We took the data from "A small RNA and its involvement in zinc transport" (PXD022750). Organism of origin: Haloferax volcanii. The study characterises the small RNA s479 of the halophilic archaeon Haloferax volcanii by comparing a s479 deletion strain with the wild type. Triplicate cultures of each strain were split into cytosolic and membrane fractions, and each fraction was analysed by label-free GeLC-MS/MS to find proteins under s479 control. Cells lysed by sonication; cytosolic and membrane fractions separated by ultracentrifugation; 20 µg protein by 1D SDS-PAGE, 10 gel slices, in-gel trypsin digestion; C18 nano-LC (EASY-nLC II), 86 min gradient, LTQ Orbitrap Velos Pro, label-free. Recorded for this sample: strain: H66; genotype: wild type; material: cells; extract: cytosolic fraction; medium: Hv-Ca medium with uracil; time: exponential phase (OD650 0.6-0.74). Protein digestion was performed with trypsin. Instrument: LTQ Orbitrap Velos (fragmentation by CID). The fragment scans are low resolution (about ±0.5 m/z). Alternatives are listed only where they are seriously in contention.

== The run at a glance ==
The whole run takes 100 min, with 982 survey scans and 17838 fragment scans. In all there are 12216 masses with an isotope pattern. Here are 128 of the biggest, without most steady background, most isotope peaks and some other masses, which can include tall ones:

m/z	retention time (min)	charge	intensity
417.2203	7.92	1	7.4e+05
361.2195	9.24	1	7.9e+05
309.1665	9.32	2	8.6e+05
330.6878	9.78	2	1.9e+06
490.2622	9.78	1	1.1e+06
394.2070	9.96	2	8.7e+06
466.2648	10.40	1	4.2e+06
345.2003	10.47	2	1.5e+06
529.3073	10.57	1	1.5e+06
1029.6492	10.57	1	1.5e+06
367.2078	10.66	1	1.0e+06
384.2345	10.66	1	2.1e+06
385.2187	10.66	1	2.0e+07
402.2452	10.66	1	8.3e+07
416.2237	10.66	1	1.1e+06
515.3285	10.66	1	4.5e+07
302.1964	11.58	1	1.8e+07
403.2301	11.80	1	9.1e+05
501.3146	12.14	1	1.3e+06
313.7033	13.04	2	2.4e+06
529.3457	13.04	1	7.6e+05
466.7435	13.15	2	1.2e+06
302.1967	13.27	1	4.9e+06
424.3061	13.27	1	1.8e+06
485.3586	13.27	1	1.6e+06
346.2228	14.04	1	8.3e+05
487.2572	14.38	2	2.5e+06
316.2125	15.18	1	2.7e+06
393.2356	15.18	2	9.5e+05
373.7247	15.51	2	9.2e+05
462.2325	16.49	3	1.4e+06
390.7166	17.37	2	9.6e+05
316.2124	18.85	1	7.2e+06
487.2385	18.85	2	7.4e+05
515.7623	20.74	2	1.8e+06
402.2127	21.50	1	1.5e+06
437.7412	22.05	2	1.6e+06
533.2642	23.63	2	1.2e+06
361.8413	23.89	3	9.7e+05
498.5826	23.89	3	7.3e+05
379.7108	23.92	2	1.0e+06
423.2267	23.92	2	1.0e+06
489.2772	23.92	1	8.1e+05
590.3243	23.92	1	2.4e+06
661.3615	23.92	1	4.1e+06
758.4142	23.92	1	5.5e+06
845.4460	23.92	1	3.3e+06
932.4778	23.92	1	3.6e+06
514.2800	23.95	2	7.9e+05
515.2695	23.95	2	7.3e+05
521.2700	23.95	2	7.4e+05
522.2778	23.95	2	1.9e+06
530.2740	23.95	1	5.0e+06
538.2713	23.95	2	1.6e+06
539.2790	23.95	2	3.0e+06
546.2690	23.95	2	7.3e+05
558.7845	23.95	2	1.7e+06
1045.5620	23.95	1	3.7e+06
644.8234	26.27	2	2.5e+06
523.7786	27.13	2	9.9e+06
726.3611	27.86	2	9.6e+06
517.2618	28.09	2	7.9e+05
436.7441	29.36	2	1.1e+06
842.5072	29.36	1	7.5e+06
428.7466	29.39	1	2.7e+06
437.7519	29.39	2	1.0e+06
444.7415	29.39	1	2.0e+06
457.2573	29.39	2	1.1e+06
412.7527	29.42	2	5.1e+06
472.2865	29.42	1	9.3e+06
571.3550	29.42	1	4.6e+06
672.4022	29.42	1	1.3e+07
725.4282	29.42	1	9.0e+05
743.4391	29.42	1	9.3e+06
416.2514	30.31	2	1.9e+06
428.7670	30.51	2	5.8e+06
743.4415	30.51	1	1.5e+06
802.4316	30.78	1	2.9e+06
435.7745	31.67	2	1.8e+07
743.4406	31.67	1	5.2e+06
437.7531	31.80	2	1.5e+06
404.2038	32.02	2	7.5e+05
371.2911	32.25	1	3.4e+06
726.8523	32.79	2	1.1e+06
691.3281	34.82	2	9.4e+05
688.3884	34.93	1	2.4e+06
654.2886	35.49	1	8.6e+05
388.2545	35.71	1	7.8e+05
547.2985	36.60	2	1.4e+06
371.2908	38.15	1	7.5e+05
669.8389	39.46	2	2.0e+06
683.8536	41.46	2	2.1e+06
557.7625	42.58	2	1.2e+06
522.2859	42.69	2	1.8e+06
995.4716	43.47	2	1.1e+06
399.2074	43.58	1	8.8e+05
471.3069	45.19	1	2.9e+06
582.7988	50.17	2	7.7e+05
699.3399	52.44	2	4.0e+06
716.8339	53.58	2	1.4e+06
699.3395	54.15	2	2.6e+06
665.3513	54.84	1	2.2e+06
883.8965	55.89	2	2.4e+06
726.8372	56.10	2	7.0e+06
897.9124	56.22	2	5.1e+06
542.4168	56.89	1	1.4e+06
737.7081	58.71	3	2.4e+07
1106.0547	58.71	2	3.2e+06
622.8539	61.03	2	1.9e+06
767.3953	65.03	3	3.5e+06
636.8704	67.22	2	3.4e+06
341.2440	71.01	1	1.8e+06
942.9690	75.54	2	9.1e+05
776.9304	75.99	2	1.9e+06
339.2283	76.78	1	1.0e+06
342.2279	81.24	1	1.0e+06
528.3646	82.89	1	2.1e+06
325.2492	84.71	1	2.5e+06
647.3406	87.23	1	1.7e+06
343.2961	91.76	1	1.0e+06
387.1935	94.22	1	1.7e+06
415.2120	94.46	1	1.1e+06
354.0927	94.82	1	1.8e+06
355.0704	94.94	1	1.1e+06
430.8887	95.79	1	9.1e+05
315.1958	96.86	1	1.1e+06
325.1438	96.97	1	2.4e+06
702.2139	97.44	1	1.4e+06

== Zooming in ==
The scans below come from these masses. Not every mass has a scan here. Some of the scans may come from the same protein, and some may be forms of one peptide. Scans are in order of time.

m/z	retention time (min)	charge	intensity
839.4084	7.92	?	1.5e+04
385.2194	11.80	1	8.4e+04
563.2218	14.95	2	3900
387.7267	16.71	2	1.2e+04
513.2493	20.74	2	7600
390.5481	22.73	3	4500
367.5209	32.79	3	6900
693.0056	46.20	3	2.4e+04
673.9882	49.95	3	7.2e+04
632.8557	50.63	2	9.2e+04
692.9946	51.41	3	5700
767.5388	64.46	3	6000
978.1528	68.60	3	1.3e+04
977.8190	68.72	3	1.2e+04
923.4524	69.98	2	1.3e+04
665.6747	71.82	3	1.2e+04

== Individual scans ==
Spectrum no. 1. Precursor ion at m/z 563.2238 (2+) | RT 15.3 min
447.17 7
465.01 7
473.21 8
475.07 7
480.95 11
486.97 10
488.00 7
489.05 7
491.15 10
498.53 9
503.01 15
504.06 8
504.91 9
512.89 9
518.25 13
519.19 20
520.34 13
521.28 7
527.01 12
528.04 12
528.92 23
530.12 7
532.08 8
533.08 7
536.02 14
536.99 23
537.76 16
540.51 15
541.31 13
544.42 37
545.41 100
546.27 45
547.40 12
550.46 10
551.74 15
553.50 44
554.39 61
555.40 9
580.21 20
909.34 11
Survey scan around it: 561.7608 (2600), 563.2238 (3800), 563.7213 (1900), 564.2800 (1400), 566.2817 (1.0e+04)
Sequences that fit:
- TDDDVEEM[Oxidation]R, near certain
From: Aminotransferase (JK351_10345, A0A8T5C094)
Ions assigned: b4 447.17, y8++ 512.89, prec-H2O++ 554.39, y4 580.21, y7 909.34

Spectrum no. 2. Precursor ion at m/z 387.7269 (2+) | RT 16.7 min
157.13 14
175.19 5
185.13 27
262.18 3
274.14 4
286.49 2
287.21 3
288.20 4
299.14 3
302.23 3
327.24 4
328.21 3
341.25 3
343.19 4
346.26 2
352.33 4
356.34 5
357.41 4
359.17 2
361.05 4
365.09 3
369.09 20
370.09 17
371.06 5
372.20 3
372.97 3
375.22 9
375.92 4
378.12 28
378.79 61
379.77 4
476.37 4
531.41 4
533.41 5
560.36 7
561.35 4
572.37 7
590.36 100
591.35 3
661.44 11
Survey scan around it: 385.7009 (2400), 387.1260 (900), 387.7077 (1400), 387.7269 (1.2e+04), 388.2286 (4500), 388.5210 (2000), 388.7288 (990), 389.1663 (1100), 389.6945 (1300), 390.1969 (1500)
Sequences that fit:
- LAGGTLSR, near certain
From: Aminotransferase (JK351_10345, A0A8T5C094)
Ions assigned: y1-H2O or a2 157.13, y1 175.19, b2 185.13, y2 262.18, b4 299.14, y3 375.22, prec-H2O++ 378.79, y4 476.37, y5 533.41, y6 590.36, y6 isotope 591.35, y7 661.44

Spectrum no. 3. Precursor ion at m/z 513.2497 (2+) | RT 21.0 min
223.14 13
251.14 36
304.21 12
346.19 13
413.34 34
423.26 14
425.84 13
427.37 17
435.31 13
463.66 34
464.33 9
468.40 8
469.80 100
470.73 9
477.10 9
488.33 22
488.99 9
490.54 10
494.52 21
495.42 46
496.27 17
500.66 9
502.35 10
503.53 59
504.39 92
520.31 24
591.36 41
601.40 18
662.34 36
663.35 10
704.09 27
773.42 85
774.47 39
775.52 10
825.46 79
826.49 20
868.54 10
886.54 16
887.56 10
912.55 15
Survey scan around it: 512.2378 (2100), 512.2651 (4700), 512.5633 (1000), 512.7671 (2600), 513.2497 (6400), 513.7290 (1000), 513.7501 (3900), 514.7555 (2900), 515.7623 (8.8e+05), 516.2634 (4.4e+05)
Sequences that fit:
- ISYAASEER, near certain
From: Aminotransferase (JK351_10345, A0A8T5C094)
Ions assigned: y2 304.21, b3-H2O 346.19, y7++ 413.34, b4 435.31, b5-H2O 488.33, prec-H2O++ 504.39, y4 520.31, y5 591.36, y6 662.34, y6 isotope 663.35, y7 825.46, y7 isotope 826.49, y8 912.55

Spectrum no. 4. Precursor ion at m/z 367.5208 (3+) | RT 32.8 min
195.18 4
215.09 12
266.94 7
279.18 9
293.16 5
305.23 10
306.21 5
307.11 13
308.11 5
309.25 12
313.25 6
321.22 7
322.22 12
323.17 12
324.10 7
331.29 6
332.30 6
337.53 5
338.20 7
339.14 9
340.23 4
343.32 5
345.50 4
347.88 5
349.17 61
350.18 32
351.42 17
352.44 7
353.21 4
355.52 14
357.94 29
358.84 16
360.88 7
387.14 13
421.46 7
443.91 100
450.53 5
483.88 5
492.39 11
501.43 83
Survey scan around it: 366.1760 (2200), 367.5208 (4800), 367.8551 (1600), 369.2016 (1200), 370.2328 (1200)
Sequences that fit:
- VDLAQHDFR, near certain
From: Aminotransferase (JK351_10345, A0A8T5C094)
Ions assigned: b2 215.09, y2-NH3 305.23, y2 322.22, y6++ 387.14, y7++ 443.91, y8++ 501.43

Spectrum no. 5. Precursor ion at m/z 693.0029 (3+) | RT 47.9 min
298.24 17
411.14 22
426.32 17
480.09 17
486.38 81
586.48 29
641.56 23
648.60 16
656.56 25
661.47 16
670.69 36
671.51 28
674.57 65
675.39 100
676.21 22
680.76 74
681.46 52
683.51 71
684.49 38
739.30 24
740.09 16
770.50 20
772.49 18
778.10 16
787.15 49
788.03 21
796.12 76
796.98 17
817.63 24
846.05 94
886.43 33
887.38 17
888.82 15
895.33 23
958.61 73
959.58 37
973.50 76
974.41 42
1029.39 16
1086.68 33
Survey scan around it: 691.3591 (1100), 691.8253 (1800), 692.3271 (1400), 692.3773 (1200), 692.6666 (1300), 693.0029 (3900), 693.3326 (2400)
Sequences that fit:
- DALDAGHTSYTSSNGIPELK via the M+1 peak, very likely
From: Aminotransferase (JK351_10345, A0A8T5C094)
Ions assigned: y4 or b5 486.38, y12++ 648.60, y6 656.56, b15++ 739.30, y7 770.50, b16-H2O++ or y15-H2O++ 787.15, y15++ or b16++ 796.12

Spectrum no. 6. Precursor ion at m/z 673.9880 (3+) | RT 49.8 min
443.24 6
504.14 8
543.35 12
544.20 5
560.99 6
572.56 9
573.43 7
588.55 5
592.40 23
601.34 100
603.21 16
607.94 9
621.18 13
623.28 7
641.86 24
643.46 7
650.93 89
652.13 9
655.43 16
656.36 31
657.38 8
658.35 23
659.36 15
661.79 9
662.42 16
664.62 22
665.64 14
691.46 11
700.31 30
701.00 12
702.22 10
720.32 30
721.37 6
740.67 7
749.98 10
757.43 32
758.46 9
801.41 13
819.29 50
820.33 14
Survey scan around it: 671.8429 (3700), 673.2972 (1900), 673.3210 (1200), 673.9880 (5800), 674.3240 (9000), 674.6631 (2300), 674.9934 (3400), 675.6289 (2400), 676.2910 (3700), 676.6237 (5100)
Sequences that fit:
- EGGDYVVVGN[Deamidated]GSQVDPVAEK, likely
- EGGDYVVVGNGSQ[Deamidated]VDPVAEK, long shot
Too few site-determining ions to place the modification firmly.
From: IMP cyclohydrolase (purO, A0A8T5CWI1), if the peptide is right
Ions assigned, taking the likeliest candidate: y8++ 443.24, b5-H2O 504.14, y5 543.35, y5 isotope 544.20, y12++ 601.34, b6-H2O 603.21, b6 621.18, b13-H2O++ 623.28, y13++ 650.93, y6 658.35, y14++ 700.31, b7 720.32, b7 isotope 721.37, y15++ 749.98, y7 757.43, y7 isotope 758.46, b8-H2O 801.41, b8 819.29, b8 isotope 820.33

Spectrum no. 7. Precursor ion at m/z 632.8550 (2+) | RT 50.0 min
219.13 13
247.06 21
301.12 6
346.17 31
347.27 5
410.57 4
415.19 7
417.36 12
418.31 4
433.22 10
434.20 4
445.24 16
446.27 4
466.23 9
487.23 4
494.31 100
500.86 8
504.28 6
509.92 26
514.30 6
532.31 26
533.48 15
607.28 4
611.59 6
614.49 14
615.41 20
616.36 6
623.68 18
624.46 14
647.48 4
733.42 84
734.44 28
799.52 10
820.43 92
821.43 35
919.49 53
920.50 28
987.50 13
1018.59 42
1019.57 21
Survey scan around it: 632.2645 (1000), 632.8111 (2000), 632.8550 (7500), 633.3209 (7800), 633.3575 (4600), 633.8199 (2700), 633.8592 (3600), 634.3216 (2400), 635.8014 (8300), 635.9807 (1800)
Sequences that fit:
- FVVVSPGIGAYR, very likely
From: IMP cyclohydrolase (purO, A0A8T5CWI1)
Ions assigned: a2 219.13, b2 247.06, b3 346.17, y8++ 410.57, a4 417.36, b4 445.24, b4 isotope 446.27, y4 466.23, y10-H2O++ 500.86, a5 504.28, y10++ 509.92, b5-H2O 514.30, b5 532.31, prec-H2O++ 623.68, y7 733.42, y7 isotope 734.44, b8 799.52, y8 820.43, y8 isotope 821.43, y9 919.49, y9 isotope 920.50, y10 1018.59, y10 isotope 1019.57

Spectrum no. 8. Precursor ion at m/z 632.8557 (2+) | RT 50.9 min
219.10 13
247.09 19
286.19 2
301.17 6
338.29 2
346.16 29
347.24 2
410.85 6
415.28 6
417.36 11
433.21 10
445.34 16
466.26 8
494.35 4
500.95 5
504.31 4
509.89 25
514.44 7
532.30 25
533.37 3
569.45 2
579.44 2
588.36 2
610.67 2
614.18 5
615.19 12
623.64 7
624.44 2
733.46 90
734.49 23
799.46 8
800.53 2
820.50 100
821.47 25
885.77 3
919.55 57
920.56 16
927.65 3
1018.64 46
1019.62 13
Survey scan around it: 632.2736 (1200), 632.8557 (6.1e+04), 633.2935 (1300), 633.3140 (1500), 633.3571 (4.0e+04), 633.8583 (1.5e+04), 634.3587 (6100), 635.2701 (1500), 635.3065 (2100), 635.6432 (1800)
Same precursor as scan 7. Shared peaks include that scan's b8, y4, y7, y8, y8++, y9, y10 and y10++.
Sequences that fit:
- FVVVSPGIGAYR, near certain
From: IMP cyclohydrolase (purO, A0A8T5CWI1)
Ions assigned: a2 219.10, b2 247.09, y2 338.29, b3 346.16, y8++ 410.85, a4 417.36, b4 445.34, y4 466.26, y10-H2O++ 500.95, a5 504.31, y10++ 509.89, b5-H2O 514.44, b5 532.30, b5 isotope 533.37, y5 579.44, y7 733.46, y7 isotope 734.49, b8 799.46, b8 isotope 800.53, y8 820.50, y8 isotope 821.47, y9 919.55, y9 isotope 920.56, b10 927.65, y10 1018.64, y10 isotope 1019.62

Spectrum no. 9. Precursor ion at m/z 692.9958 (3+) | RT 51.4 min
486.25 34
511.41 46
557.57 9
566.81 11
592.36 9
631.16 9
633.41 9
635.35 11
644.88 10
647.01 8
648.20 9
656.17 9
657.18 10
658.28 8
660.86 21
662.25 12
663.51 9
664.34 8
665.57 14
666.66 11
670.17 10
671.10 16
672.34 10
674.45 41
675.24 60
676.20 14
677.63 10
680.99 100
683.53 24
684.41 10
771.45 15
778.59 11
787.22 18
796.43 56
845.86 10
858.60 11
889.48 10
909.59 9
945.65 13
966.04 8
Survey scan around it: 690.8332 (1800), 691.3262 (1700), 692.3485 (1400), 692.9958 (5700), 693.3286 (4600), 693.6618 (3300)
Sequences that fit:
- DALDAGHTSYTSSN[Deamidated]GIPELK, very likely
From: Aminotransferase (JK351_10345, A0A8T5C094)
Ions assigned: y4 or b5 486.25, b11++ 566.81, b7-H2O 662.25, y7 771.45, y15++ or b16++ 796.43, y8 858.60, y17++ 889.48, b18++ 909.59, y9 945.65, b19++ 966.04

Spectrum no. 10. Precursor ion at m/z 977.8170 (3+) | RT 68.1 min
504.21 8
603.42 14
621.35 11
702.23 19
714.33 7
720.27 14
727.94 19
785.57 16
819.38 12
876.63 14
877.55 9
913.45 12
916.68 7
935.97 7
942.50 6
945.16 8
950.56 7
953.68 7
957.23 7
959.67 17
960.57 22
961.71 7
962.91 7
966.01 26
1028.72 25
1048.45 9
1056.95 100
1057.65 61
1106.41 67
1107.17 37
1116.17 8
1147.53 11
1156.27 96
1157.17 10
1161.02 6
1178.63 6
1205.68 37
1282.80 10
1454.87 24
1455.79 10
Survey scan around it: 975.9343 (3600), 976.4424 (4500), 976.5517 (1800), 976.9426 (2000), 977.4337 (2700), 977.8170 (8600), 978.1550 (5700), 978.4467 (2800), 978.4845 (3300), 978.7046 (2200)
Sequences that fit:
- EGGDYVVVGN[Deamidated]GSQVDPVAEKLDLGYPPR, likely
From: IMP cyclohydrolase (purO, A0A8T5CWI1), if the peptide is right
Ions assigned: b5-H2O 504.21, b6 621.35, y6 or b7-H2O 702.23, b7 720.27, y13++ 727.94, y14++ 785.57, b8 819.38, b9 876.63, b9 isotope 877.55, y8-NH3 913.45, y17++ 942.50, y19++ 1028.72, b11 1048.45, y20++ 1056.95, y21++ 1106.41, y22-NH3++ or y22-H2O++ 1147.53, y22++ 1156.27, y23++ 1205.68, y13 1454.87, y13 isotope 1455.79

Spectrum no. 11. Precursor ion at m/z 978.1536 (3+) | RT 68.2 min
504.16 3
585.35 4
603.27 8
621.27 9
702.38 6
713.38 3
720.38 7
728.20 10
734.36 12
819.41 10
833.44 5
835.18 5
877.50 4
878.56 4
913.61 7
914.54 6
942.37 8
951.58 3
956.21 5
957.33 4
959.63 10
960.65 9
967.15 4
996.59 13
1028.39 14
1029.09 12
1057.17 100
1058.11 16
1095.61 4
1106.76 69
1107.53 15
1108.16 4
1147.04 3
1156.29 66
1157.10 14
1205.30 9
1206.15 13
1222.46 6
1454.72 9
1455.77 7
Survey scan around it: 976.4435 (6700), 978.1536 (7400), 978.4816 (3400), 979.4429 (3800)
Sequences that fit:
- EGGDYVVVGN[Deamidated]GSQVDPVAEKLDLGYPPR via the M+1 peak, very likely
From: IMP cyclohydrolase (purO, A0A8T5CWI1)
Ions assigned: b5-H2O 504.16, b6-H2O 603.27, b6 621.27, y6 702.38, b7 720.38, y13++ 728.20, b8 819.41, y15++ 835.18, y17++ 942.37, y19++ 1028.39, y20++ 1057.17, y21++ 1106.76, y22++ 1156.29, y13 1454.72, y13 isotope 1455.77

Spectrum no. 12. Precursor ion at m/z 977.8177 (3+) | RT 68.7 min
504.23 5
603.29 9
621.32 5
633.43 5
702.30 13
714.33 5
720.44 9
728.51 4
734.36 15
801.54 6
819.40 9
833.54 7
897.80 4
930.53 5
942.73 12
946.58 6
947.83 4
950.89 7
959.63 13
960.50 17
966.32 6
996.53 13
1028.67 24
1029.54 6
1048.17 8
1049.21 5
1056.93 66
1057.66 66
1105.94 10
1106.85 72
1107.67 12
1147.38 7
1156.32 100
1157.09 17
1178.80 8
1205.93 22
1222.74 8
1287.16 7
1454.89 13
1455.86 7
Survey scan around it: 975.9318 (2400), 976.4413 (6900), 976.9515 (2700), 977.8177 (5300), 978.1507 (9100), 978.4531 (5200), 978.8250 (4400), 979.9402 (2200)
Sequences that fit:
- EGGDYVVVGN[Deamidated]GSQVDPVAEKLDLGYPPR, toss-up
- EGGDYVVVGNGSQ[Deamidated]VDPVAEKLDLGYPPR, long shot
Too few site-determining ions to place the modification firmly.
From: IMP cyclohydrolase (purO, A0A8T5CWI1), if the peptide is right
Ions assigned, taking the likeliest candidate: b5-H2O 504.23, b6-H2O 603.29, b6 621.32, y6 or b7-H2O 702.30, b7 720.44, b8 819.40, y8 930.53, y17++ 942.73, y19++ 1028.67, y20-H2O++ or b11 1048.17, y20++ 1056.93, y21++ 1106.85, y22++ 1156.32, y23++ 1205.93, y24++ 1287.16, y13 1454.89, y13 isotope 1455.86

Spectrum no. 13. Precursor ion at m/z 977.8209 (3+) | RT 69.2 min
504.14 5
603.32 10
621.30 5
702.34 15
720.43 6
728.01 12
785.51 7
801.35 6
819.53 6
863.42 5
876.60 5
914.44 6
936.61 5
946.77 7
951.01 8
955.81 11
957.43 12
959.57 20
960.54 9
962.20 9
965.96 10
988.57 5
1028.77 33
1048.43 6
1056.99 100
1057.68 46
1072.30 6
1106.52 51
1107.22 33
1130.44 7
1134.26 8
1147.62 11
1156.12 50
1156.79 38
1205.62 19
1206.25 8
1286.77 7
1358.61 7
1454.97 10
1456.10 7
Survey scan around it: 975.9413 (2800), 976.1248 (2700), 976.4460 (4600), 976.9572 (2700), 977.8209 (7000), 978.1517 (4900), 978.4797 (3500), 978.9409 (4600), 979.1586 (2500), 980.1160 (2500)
Sequences that fit:
- EGGDYVVVGN[Deamidated]GSQVDPVAEKLDLGYPPR, likely
- EGGDYVVVGNGSQ[Deamidated]VDPVAEKLDLGYPPR, long shot
Too few site-determining ions to place the modification firmly.
From: IMP cyclohydrolase (purO, A0A8T5CWI1)
Ions assigned, taking the likeliest candidate: b5-H2O 504.14, b6-H2O 603.32, b6 621.30, y6 702.34, b7 720.43, y13++ 728.01, y14++ 785.51, b8-H2O 801.35, b8 819.53, b9 876.60, y18-H2O++ 962.20, y19++ 1028.77, b11 1048.43, y20++ 1056.99, y21++ 1106.52, y22++ 1156.12, y23++ 1205.62, y13 1454.97, y13 isotope 1456.10

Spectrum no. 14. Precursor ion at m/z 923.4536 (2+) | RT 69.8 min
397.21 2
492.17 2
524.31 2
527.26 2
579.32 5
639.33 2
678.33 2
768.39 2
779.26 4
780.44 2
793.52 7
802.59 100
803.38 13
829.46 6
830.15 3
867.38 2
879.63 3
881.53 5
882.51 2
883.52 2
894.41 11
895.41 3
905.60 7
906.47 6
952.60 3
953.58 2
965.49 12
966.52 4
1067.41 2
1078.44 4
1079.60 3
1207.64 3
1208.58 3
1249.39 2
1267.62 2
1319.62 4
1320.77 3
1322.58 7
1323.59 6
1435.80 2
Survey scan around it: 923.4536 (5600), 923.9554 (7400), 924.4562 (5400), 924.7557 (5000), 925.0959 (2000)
Sequences that fit:
- LEPALDELADTVSDETK, near certain
From: Aminotransferase (JK351_10345, A0A8T5C094)
Ions assigned: y4 492.17, b5 524.31, y5 579.32, b6 639.33, y6 678.33, b7 768.39, y7 779.26, y7 isotope 780.44, y15-H2O++ 793.52, y15++ 802.59, b8 881.53, b8 isotope 882.51, y8 894.41, y8 isotope 895.41, b9 952.60, b9 isotope 953.58, y9 965.49, y9 isotope 966.52, b10 1067.41, y10 1078.44, y10 isotope 1079.60, y11 1207.64, b12 1267.62, y12 1322.58, y12 isotope 1323.59

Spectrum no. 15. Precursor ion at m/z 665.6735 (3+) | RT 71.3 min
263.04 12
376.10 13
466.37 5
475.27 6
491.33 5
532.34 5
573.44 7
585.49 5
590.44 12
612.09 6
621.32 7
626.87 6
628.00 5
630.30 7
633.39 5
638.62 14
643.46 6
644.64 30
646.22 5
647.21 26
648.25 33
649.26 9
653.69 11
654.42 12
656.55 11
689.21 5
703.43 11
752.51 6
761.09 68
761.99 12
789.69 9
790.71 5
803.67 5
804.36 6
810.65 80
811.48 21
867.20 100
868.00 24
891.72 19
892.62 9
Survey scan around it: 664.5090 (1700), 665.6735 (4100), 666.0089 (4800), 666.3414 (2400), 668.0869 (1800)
Sequences that fit:
- DM[Oxidation]LVDLLAEHDVDVAVPK, very likely
From: Aminotransferase (JK351_10345, A0A8T5C094)
Ions assigned: b2 263.04, b3 376.10, b4 475.27, y11++ or b5 590.44, y12++ 647.21, b6 or y13++ 703.43, y14++ 761.09, y15++ 810.65, y16++ 867.20

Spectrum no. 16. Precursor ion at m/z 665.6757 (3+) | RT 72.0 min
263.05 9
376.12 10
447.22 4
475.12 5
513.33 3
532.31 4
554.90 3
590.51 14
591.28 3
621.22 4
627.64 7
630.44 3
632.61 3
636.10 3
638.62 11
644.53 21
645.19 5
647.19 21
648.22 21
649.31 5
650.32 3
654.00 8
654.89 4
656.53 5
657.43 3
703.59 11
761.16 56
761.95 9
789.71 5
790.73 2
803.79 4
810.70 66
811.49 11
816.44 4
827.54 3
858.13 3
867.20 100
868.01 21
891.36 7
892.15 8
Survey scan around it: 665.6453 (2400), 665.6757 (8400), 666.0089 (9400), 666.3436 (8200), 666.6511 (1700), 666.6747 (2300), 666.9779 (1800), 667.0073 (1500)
Same precursor as scan 15. The peaks in common include that scan's b2, b3, b4, y12++, y14++, y15++ and y16++.
Sequences that fit:
- DM[Oxidation]LVDLLAEHDVDVAVPK, very likely
From: Aminotransferase (JK351_10345, A0A8T5C094)
Ions assigned: b2 263.05, b3 376.12, b4 475.12, y5 513.33, y10++ 554.90, y11++ 590.51, y12++ 647.19, y13++ 703.59, y14++ 761.16, y15++ 810.70, b7 816.44, y16++ 867.20

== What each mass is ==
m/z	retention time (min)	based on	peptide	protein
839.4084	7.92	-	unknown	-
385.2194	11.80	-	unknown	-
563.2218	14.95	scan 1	TDDDVEEM[Oxidation]R	Aminotransferase (A0A8T5C094)
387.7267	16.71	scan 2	LAGGTLSR	Aminotransferase (A0A8T5C094)
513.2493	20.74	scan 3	ISYAASEER	Aminotransferase (A0A8T5C094)
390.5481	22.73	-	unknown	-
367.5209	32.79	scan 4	VDLAQHDFR	Aminotransferase (A0A8T5C094)
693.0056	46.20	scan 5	DALDAGHTSYTSSNGIPELK via the M+1 peak	Aminotransferase (A0A8T5C094)
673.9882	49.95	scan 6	EGGDYVVVGN[Deamidated]GSQVDPVAEK (uncertain)	purO, if the peptide is right
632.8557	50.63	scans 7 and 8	FVVVSPGIGAYR	purO
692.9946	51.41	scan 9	DALDAGHTSYTSSN[Deamidated]GIPELK	Aminotransferase (A0A8T5C094)
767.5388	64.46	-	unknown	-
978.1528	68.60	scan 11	EGGDYVVVGN[Deamidated]GSQVDPVAEKLDLGYPPR via the M+1 peak	purO
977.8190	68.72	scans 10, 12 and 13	EGGDYVVVGN[Deamidated]GSQVDPVAEKLDLGYPPR (uncertain)	purO, if the peptide is right
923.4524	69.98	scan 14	LEPALDELADTVSDETK	Aminotransferase (A0A8T5C094)
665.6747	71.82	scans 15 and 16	DM[Oxidation]LVDLLAEHDVDVAVPK	Aminotransferase (A0A8T5C094)

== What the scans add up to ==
- Scans 1, 2, 3, 4, 5, 9, 14, 15 and 16: 7 peptides of Aminotransferase (JK351_10345, A0A8T5C094). These scans cover residues 56-75, 134-167, 287-295, 303-320 and 362-370 of its 384 residues.
- Scans 7, 8, 11 and 13: 2 peptides of IMP cyclohydrolase (purO, A0A8T5CWI1). These scans cover residues 6-17 and 58-85 of its 190 residues. Scans 6, 10 and 12 may belong here too.